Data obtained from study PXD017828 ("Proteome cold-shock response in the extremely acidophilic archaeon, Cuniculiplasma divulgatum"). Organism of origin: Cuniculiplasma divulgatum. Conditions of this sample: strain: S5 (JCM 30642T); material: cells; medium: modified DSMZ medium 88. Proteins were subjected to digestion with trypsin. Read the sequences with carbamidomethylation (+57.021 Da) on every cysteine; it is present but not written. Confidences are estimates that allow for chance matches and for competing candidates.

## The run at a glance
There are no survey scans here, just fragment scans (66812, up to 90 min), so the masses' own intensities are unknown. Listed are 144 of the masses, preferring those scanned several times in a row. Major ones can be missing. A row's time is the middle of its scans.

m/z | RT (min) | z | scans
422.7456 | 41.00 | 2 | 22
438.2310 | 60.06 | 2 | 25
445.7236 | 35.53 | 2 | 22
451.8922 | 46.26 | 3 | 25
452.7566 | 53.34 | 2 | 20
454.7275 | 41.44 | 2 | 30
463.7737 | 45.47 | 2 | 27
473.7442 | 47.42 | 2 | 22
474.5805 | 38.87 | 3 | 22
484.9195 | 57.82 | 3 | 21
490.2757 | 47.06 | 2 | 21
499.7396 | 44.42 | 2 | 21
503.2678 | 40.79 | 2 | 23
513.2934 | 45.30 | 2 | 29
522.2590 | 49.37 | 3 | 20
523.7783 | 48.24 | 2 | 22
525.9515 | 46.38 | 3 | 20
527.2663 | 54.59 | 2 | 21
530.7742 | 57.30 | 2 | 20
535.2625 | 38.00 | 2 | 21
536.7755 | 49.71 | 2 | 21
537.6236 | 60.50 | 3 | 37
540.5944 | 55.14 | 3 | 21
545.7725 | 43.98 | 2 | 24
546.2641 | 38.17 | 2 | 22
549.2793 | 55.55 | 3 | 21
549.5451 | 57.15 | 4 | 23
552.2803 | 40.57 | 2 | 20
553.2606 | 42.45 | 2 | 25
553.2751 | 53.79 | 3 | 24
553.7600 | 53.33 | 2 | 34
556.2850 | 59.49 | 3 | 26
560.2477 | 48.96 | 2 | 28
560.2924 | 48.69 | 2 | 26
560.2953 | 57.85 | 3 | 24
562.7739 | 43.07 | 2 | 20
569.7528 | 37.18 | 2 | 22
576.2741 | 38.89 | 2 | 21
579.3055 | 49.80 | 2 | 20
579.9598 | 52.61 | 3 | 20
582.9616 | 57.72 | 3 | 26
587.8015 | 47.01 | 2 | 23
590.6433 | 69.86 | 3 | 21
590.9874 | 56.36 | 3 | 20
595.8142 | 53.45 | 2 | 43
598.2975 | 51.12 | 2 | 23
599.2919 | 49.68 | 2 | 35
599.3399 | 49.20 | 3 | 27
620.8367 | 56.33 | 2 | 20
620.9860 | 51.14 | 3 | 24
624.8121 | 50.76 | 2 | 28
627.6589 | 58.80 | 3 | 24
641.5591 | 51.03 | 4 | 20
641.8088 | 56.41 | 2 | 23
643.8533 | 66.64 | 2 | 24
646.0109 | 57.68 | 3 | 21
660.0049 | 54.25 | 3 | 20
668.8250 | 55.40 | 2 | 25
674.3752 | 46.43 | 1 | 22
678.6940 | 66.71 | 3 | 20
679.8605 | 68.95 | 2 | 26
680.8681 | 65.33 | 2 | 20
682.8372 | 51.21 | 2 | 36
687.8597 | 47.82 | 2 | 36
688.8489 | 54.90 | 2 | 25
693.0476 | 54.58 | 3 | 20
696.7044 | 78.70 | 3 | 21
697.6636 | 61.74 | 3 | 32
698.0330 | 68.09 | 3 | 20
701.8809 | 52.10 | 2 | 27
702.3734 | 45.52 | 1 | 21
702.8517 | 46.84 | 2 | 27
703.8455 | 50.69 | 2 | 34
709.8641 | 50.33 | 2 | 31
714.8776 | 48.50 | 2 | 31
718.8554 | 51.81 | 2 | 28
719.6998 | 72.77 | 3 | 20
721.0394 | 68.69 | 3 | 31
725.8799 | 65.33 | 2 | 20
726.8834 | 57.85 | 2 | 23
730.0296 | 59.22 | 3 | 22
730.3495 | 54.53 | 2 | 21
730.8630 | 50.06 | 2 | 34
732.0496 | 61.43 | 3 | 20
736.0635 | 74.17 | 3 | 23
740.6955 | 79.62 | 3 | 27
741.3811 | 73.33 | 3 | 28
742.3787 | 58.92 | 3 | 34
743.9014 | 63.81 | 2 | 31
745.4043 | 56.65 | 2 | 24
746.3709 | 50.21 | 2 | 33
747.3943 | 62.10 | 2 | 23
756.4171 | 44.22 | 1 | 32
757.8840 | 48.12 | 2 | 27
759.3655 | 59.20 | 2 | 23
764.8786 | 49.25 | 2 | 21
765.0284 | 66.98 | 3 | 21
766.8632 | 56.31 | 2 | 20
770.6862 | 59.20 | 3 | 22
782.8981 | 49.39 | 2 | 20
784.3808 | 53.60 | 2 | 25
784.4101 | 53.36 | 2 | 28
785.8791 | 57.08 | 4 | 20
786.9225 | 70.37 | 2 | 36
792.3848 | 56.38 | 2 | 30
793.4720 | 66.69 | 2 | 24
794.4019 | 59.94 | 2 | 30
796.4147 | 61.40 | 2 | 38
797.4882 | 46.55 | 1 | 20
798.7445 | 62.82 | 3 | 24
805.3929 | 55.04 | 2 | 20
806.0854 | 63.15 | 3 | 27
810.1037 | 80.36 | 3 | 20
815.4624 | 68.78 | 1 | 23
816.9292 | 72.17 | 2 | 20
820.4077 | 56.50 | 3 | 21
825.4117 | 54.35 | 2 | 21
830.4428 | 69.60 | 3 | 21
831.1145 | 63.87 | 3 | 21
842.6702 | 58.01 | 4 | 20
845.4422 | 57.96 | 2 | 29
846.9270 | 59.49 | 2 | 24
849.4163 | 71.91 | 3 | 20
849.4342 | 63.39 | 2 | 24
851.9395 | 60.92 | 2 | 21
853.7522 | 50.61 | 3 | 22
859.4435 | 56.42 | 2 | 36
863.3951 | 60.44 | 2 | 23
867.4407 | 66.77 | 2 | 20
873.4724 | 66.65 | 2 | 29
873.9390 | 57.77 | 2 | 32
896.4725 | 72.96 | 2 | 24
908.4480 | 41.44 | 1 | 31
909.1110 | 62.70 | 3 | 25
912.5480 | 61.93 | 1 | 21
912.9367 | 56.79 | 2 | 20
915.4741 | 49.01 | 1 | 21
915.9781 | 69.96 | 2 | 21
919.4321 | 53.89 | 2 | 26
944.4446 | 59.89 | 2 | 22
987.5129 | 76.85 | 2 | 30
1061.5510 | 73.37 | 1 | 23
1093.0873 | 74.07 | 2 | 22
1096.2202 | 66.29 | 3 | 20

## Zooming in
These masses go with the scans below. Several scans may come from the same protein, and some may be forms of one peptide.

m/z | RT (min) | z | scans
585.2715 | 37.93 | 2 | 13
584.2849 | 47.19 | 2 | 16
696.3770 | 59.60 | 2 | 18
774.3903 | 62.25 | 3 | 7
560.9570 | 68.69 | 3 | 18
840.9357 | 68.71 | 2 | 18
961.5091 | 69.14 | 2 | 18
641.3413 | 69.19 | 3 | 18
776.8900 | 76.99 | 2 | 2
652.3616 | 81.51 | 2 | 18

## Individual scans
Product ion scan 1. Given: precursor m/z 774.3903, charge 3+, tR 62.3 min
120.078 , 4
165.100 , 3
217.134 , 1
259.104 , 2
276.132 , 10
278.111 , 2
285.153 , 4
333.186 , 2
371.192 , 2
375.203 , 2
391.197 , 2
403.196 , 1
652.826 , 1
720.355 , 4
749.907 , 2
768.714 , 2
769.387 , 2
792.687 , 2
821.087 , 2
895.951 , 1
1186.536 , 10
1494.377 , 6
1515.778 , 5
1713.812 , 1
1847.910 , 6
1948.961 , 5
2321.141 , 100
Peptide matches:
  FQPTGFPEIGAAEFQRPDGTR (0.90)
Peak identities: b2-NH3+ (259.104), b2+ (276.132), y3+ (333.186), y12++ (652.826), parent-NH3+++ (768.714), y16++ (895.951), y17+ (1847.910), y18+ (1948.961), parent+ (2321.141)

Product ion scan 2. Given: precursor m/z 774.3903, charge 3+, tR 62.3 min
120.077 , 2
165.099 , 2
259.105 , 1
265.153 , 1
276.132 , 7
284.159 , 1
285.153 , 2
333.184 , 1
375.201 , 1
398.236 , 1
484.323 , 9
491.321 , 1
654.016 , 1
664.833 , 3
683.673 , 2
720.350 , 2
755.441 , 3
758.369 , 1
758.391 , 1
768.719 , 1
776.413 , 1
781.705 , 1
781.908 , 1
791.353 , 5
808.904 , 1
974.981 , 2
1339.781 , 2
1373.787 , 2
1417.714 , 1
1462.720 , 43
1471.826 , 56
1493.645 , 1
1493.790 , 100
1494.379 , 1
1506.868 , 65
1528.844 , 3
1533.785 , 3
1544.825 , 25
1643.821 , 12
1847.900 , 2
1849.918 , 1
The same precursor as scan 1 and at about the same time. Shared peaks include scan 1's b2+, y3+ and y17+.
Peptide matches:
  FQPTGFPEIGAAEFQRPDGTR (0.90)
Peak identities: b2-NH3+ (259.105), b2+ (276.132), y3+ (333.184), parent-NH3+++ (768.719), y18++ (974.981), y13+ (1417.714), y15+ (1643.821), y17+ (1847.900)

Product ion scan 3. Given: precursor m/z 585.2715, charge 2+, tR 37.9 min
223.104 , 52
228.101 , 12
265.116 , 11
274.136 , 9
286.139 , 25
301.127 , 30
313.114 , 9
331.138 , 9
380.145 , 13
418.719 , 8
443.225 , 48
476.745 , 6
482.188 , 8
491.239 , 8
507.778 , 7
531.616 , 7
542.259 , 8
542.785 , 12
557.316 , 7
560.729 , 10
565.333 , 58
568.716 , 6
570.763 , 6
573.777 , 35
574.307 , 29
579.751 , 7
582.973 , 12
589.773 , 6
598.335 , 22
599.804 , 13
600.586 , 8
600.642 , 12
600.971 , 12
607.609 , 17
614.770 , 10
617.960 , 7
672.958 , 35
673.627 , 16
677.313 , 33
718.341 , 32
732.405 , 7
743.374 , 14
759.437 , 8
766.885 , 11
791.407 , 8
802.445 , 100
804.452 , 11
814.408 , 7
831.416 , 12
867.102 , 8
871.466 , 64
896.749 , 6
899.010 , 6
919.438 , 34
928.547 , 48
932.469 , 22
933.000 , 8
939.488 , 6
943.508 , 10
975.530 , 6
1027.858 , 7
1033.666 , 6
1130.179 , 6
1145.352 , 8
Peptide matches:
  SYELGENETK (0.90)
Peak identities: a2+ (223.104), b3+ (380.145), y4+ (491.239), y6+ (677.313), y8+ (919.438)

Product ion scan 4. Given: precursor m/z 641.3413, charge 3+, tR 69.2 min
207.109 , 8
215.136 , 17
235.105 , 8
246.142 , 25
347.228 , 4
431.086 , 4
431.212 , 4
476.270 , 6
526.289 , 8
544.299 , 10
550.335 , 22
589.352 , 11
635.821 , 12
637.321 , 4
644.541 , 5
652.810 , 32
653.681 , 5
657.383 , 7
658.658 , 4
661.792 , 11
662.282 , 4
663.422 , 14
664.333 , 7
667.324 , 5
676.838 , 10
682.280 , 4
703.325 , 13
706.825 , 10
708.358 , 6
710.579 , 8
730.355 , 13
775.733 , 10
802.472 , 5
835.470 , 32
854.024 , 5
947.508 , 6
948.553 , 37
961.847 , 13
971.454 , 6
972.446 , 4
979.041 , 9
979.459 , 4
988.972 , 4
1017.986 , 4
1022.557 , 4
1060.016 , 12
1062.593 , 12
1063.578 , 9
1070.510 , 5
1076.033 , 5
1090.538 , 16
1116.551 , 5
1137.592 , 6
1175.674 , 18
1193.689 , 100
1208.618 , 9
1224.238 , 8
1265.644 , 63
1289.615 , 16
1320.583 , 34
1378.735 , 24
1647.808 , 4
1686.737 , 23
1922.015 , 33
Peptide matches:
  LESTIIGADGYNVIESLK (0.99)
Peak identities: a2+ (215.136), y3+ (347.228), b4+ (431.212), y4+ (476.270), b5-H2O+ (526.289), b5+ (544.299), y5+ (589.352), b6+ (657.383), y7+ (802.472), y8-H2O+ (947.508), y9+ (1022.557), y10+ (1137.592), y11+ (1208.618), y12+ (1265.644), y13+ (1378.735), parent+ (1922.015)

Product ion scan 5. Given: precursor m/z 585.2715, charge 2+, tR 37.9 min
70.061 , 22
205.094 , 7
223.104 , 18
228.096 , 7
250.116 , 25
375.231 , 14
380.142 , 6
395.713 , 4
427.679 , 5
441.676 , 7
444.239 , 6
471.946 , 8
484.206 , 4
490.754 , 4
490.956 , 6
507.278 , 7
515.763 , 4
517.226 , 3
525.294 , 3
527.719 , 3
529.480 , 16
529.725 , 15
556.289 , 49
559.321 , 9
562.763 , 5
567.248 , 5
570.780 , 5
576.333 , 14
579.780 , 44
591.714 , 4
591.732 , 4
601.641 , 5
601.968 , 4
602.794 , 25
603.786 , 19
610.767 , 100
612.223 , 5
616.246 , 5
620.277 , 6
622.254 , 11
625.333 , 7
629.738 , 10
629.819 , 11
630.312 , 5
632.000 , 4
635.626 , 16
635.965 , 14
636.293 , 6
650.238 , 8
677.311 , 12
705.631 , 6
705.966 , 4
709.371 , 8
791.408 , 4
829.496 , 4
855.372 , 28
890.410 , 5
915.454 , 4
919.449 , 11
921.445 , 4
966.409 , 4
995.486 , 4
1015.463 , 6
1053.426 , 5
The same precursor as scan 3 and at about the same time. The peaks in common include that scan's b3+, y6+ and y8+.
Peptide matches:
  SYELGENETK (0.90)
Peak identities: a2+ (223.104), b3+ (380.142), y5+ (620.277), y6+ (677.311), y8+ (919.449)

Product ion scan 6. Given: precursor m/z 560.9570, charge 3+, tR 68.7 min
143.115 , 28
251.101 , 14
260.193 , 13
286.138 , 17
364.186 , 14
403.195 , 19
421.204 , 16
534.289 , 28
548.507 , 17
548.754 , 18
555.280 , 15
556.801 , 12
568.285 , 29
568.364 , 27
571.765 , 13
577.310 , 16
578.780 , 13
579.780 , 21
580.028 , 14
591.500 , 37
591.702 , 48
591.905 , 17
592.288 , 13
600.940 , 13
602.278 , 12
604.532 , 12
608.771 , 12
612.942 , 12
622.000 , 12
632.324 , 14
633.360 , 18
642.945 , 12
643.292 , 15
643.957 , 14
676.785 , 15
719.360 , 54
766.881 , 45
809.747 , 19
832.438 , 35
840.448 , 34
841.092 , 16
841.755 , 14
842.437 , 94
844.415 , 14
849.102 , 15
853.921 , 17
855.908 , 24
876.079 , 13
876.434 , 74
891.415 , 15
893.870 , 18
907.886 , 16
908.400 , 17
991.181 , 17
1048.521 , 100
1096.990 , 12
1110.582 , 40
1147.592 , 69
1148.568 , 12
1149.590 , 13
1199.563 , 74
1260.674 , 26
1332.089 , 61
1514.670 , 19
Peptide matches:
  GISYIVSELSADGELK (0.90)
Peak identities: y2+ (260.193), int. ISY (364.186), b4-H2O+ (403.195), b4+ (421.204), b5+ (534.289), parent-NH3+++ (555.280), y6+ (632.324), b6+ (633.360), y7+ (719.360), y8+ (832.438), y10+ (1048.521), y11+ (1147.592), y12+ (1260.674)

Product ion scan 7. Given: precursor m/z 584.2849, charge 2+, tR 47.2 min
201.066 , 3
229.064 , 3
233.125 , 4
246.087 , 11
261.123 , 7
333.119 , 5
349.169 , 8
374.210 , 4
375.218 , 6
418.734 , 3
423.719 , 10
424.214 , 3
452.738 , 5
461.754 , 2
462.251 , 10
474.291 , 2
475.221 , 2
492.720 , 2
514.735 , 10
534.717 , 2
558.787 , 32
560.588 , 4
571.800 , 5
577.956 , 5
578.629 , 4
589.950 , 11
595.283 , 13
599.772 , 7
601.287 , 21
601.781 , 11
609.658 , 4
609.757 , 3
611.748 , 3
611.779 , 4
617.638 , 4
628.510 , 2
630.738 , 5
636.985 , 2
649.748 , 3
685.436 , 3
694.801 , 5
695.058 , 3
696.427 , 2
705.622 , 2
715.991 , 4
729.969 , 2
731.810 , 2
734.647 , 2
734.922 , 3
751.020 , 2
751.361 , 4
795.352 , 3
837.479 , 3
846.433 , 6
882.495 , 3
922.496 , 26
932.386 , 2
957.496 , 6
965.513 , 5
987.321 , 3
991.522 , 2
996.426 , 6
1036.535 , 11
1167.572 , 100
Peptide matches:
  MNSPYIISDK (0.90)
Peak identities: b2-NH3+ (229.064), b2+ (246.087), b3+ (333.119), y3+ (349.169), y8-H2O++ (452.738), y8++ (461.754), y4+ (462.251), y8+ (922.496), y9+ (1036.535)

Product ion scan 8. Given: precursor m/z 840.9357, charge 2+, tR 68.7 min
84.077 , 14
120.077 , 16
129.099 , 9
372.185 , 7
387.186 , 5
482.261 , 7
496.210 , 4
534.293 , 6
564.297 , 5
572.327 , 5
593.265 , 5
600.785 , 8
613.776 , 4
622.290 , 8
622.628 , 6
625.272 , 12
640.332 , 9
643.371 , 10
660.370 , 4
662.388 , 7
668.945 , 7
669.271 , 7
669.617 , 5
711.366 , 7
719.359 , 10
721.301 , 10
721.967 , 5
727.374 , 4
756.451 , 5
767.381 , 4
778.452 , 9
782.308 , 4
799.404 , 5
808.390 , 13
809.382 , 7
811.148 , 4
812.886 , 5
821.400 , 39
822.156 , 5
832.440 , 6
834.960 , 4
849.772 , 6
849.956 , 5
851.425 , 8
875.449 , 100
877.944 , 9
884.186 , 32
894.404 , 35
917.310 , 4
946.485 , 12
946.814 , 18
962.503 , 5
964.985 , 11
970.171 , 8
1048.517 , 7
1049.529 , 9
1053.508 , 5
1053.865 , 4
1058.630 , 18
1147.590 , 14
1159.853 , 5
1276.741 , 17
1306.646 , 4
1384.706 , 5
The same neutral mass as scan 6, in a different charge state and at about the same time. Recurring here: that scan's b5+, y7+, y8+, y10+ and y11+.
Peptide matches:
  GISYIVSELSADGELK (0.90)
Peak identities: b5+ (534.293), y7+ (719.359), y8+ (832.440), y10+ (1048.517), y10+ M+1 (1049.529), y11+ (1147.590)

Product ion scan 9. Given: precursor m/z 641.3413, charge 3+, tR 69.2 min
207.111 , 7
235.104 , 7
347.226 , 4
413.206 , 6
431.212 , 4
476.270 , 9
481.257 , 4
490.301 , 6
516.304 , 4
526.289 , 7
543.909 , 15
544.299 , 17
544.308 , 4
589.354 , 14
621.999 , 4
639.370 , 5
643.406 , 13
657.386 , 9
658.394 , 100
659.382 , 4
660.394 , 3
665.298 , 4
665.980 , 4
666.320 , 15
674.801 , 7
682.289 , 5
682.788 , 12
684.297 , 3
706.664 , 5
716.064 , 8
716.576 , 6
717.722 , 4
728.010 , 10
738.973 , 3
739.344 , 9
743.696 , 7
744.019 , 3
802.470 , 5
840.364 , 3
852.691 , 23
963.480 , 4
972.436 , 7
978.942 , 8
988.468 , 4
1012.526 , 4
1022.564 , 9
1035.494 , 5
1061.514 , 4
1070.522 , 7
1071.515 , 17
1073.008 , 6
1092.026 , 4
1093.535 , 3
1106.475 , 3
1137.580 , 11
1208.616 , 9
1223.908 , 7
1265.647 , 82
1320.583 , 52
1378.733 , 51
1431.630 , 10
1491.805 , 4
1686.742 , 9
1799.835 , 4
The same precursor as scan 4 and at about the same time. Shared peaks include scan 4's y4+, y5+, y7+, y9+, y10+, y11+, y12+ and y13+.
Peptide matches:
  LESTIIGADGYNVIESLK (0.99)
Peak identities: y3+ (347.226), b4-H2O+ (413.206), b4+ (431.212), y4+ (476.270), a5+ (516.304), b5-H2O+ (526.289), b5+ (544.299), y5+ (589.354), b6-H2O+ (639.370), b6+ (657.386), y7+ (802.470), y9+ (1022.564), y10+ (1137.580), y11+ (1208.616), y12+ (1265.647), y13+ (1378.733), y14+ (1491.805)

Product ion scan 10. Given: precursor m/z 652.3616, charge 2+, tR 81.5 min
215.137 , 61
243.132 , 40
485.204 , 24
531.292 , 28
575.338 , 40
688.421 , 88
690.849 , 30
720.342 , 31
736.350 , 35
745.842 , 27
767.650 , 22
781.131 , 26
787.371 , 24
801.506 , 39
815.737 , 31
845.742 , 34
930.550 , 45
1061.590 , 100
Peptide matches:
  EIMEILSDLIK (0.99)
Peak identities: a2+ (215.137), b2+ (243.132), b4-H2O+ (485.204), y9++ (531.292), y5+ (575.338), y6+ (688.421), y7+ (801.506), y8+ (930.550), y9+ (1061.590)

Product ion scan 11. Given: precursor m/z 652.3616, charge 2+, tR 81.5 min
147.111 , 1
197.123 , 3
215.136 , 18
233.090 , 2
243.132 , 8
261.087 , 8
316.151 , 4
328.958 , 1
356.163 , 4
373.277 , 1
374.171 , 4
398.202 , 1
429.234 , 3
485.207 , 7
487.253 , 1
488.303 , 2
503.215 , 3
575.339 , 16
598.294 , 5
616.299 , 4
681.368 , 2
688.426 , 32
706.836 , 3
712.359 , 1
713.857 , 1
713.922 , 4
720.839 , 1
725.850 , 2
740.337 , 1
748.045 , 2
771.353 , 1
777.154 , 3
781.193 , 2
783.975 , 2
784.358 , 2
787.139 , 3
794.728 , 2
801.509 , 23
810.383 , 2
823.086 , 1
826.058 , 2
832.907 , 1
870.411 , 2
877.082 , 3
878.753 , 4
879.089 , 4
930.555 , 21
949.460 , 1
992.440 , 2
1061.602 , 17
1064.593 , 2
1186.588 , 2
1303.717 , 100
Same precursor as scan 10 and at about the same time. Recurring here: that scan's b2+, y5+, y6+, y7+, y8+ and y9+.
Peptide matches:
  EIMEILSDLIK (0.99)
Peak identities: y1+ (147.111), a2+ (215.136), b2+ (243.132), int. ME (261.087), int. LSD (316.151), b3-H2O+ (356.163), y3+ (373.277), b3+ (374.171), int. ILSD (429.234), b4-H2O+ (485.207), int. IMEI (487.253), y4+ (488.303), b4+ (503.215), y5+ (575.339), b5-H2O+ (598.294), b5+ (616.299), y6+ (688.426), y7+ (801.509), y8+ (930.555), y9+ (1061.602), parent+ (1303.717)

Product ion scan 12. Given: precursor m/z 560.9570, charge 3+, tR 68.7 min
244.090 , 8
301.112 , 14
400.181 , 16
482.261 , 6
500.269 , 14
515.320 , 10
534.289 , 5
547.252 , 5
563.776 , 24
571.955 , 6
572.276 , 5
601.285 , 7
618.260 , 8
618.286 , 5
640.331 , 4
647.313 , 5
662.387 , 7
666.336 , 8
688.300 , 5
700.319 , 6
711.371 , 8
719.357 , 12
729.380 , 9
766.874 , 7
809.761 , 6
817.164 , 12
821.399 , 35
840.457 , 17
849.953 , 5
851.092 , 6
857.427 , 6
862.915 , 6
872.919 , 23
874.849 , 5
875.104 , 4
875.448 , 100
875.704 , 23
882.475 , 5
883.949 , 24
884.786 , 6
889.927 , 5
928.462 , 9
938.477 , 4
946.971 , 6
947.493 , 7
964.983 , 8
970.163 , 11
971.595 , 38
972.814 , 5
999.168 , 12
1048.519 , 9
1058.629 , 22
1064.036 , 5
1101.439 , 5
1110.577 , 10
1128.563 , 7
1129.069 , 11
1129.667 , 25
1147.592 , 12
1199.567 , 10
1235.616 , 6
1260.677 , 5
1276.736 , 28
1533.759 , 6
The same precursor as scan 6 and at about the same time. The peaks in common include scan 6's b5+, y7+, y10+, y11+ and y12+.
Peptide matches:
  GISYIVSELSADGELK (0.90)
Peak identities: b5+ (534.289), y7+ (719.357), y10+ (1048.519), y11+ (1147.592), b12+ (1235.616), y12+ (1260.677)

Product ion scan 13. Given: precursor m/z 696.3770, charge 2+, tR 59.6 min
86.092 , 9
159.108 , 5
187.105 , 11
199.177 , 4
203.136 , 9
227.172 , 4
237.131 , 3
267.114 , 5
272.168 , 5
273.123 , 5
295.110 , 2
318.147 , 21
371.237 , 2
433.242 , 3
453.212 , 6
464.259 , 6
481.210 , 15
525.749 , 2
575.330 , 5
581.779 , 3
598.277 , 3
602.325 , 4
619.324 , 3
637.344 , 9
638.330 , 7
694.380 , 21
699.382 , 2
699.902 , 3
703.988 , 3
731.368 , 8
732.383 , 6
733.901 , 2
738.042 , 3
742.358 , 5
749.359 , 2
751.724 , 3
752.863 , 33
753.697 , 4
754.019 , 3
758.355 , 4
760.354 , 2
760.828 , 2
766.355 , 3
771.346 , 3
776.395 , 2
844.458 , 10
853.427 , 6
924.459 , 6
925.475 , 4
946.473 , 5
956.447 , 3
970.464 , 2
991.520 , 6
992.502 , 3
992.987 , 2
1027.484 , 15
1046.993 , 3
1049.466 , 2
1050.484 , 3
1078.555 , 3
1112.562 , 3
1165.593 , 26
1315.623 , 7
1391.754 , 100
Peptide matches:
  ILSSFIEAENIR (0.90)
Peak identities: a2+ (199.177), b2+ (227.172), y5+ (602.325), y6+ (731.368), y7+ (844.458), y8+ (991.520), y9+ (1078.555), y10+ (1165.593), parent+ (1391.754)

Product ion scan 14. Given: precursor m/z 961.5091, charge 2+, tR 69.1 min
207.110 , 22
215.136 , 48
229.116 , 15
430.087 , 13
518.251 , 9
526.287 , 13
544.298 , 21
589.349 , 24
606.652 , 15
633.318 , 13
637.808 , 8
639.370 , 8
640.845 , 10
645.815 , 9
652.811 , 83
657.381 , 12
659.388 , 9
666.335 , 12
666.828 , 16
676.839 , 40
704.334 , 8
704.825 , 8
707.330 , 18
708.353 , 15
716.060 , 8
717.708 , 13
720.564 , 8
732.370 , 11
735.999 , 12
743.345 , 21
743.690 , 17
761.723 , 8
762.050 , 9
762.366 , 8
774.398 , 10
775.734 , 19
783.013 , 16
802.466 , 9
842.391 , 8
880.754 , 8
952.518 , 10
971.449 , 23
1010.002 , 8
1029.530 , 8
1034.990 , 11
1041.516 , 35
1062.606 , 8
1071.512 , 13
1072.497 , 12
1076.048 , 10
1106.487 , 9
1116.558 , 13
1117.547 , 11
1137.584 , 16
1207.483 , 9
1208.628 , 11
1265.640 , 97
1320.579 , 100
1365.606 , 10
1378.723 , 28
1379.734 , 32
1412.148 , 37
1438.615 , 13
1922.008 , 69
Same neutral mass as scan 4, at another charge and at about the same time. Recurring here: that scan's b5+, b6+, y5+, y7+, y10+, y11+, y12+ and y13+.
Peptide matches:
  LESTIIGADGYNVIESLK (0.90)
Peak identities: a2+ (215.136), b5-H2O+ (526.287), b5+ (544.298), y5+ (589.349), y12++ (633.318), b6-H2O+ (639.370), b6+ (657.381), y7+ (802.466), parent-H2O++ (952.518), y10+ (1137.584), y11+ (1208.628), y12+ (1265.640), y13+ (1378.723), y13+ M+1 (1379.734), parent+ (1922.008)

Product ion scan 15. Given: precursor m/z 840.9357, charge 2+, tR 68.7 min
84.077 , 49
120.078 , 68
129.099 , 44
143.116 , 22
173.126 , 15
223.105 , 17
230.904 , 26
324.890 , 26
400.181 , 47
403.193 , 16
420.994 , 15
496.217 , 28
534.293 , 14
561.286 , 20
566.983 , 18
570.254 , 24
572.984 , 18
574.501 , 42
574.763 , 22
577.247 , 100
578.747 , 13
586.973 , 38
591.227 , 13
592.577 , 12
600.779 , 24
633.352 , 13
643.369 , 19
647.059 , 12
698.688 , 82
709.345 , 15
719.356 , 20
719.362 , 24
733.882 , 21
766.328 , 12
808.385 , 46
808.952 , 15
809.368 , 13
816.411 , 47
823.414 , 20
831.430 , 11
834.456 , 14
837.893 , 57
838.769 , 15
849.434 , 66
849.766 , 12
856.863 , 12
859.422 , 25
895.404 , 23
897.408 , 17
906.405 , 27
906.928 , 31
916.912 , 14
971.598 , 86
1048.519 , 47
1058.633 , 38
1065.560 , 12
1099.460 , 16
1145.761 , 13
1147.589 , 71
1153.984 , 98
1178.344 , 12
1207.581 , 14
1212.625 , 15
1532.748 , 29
Same precursor as scan 8 and at about the same time. Recurring here: scan 8's b5+, y7+, y10+ and y11+.
Peptide matches:
  GISYIVSELSADGELK (0.90)
Peak identities: a2+ (143.116), b4-H2O+ (403.193), b5+ (534.293), y5+ (561.286), b6+ (633.352), y7+ (719.356), b8-H2O+ (831.430), b8+ (849.434), y10+ (1048.519), y11+ (1147.589)

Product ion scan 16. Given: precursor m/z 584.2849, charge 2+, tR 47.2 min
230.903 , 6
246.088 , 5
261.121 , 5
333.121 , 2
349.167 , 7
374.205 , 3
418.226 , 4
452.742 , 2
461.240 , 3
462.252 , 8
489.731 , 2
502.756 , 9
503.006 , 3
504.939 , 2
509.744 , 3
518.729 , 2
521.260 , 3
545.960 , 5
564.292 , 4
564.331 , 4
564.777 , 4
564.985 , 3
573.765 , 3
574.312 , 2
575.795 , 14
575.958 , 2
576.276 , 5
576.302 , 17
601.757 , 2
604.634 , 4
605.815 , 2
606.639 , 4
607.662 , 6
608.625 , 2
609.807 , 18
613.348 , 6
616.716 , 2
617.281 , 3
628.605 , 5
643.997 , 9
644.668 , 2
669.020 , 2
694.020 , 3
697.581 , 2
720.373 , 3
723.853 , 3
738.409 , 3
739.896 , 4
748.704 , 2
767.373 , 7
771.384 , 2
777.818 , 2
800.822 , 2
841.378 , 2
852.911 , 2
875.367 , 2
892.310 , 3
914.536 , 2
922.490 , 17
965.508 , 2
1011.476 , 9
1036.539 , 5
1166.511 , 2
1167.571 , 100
The same precursor as scan 7 and at about the same time. Shared peaks include scan 7's b2+, b3+, y3+, y4+, y8+ and y9+.
Peptide matches:
  MNSPYIISDK (0.90)
Peak identities: b2+ (246.088), b3+ (333.121), y3+ (349.167), y7++ (418.226), y8-H2O++ (452.742), y4+ (462.252), y6+ (738.409), y8+ (922.490), y9+ (1036.539), parent+ (1167.571)

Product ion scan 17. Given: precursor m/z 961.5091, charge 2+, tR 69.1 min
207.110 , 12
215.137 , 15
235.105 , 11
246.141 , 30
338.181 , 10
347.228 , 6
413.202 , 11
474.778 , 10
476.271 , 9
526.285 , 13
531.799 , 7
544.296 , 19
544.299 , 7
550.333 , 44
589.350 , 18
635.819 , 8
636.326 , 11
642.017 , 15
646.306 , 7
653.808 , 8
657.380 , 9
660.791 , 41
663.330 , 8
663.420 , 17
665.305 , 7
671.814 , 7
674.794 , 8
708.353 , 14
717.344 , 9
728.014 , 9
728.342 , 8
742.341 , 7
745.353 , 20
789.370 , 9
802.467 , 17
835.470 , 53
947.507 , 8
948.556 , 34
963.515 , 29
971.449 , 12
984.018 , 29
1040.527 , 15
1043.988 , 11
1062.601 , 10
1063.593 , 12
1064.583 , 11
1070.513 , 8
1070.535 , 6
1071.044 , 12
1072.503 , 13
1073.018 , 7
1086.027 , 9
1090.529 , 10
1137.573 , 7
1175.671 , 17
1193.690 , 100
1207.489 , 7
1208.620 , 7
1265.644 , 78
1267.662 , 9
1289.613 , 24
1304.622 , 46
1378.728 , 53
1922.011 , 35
The same precursor as scan 14 and at about the same time. The peaks in common include scan 14's b5+, b6+, y5+, y7+, y10+, y11+, y12+ and y13+.
Peptide matches:
  LESTIIGADGYNVIESLK (0.90)
Peak identities: a2+ (215.137), y3+ (347.228), b4-H2O+ (413.202), y4+ (476.271), b5-H2O+ (526.285), b5+ (544.296), y5+ (589.350), b6+ (657.380), y7+ (802.467), y8-H2O+ (947.507), y10+ (1137.573), y11+ (1208.620), y12+ (1265.644), y13+ (1378.728), parent+ (1922.011)

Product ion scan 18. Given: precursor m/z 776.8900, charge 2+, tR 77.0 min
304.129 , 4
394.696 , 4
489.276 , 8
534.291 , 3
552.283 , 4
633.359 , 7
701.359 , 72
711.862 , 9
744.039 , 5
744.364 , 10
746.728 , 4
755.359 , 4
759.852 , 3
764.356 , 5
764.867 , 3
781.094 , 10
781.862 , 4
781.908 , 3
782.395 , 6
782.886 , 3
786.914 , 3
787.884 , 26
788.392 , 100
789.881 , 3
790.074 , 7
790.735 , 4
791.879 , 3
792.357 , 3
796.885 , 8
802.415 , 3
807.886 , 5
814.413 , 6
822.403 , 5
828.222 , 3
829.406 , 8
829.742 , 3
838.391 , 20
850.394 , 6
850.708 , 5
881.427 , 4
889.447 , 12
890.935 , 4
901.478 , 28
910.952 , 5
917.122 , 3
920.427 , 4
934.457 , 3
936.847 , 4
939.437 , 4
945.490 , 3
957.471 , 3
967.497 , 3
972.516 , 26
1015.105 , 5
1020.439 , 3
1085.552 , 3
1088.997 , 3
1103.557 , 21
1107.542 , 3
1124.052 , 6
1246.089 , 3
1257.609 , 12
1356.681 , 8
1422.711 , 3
Compared with scan 6, this peptide measures about 128.08 Da lighter. Shared peaks include that scan's b5+ and b6+. Shifted by that mass: scan 6's y10+ to 920.427 (y9+ here).
Peptide matches:
  GISYIVSELSADGEL (0.55)
  other (0.45)
Peak identities: b5+ (534.291), b6+ (633.359), y9+ (920.427)

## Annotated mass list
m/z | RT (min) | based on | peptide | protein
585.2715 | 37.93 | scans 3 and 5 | SYELGENETK | CRISPR-associated protein Csb1 (A0A1N5W358)
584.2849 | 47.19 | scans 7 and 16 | MNSPYIISDK | CRISPR-associated protein Csb1 (A0A1N5W358)
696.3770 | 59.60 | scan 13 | ILSSFIEAENIR | CRISPR-associated protein Csb1 (A0A1N5W358)
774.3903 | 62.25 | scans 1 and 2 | FQPTGFPEIGAAEFQRPDGTR | CRISPR-associated protein Csb1 (A0A1N5W358)
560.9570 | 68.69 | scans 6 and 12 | GISYIVSELSADGELK | CRISPR-associated protein Csb1 (A0A1N5W358)
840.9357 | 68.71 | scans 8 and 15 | GISYIVSELSADGELK | CRISPR-associated protein Csb1 (A0A1N5W358)
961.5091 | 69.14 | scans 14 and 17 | LESTIIGADGYNVIESLK | CRISPR-associated protein Csb1 (A0A1N5W358)
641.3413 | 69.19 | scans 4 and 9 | LESTIIGADGYNVIESLK | CRISPR-associated protein Csb1 (A0A1N5W358)
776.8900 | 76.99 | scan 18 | GISYIVSELSADGEL (uncertain) | CRISPR-associated protein Csb1 (A0A1N5W358), if the peptide is right
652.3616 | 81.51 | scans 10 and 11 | EIMEILSDLIK | CRISPR-associated protein Csb1 (A0A1N5W358)

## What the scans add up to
- Scans 1, 2, 3, 4, 5, 6, 7, 8, 9, 10, 11, 12, 13, 14, 15, 16 and 17: 7 peptides of CRISPR-associated protein Csb1 (CSP5_1640, A0A1N5W358). These scans cover residues 31-51, 65-98, 109-118, 172-183, 239-248 and 297-307 of its 353 residues. Scan 18 may belong here too.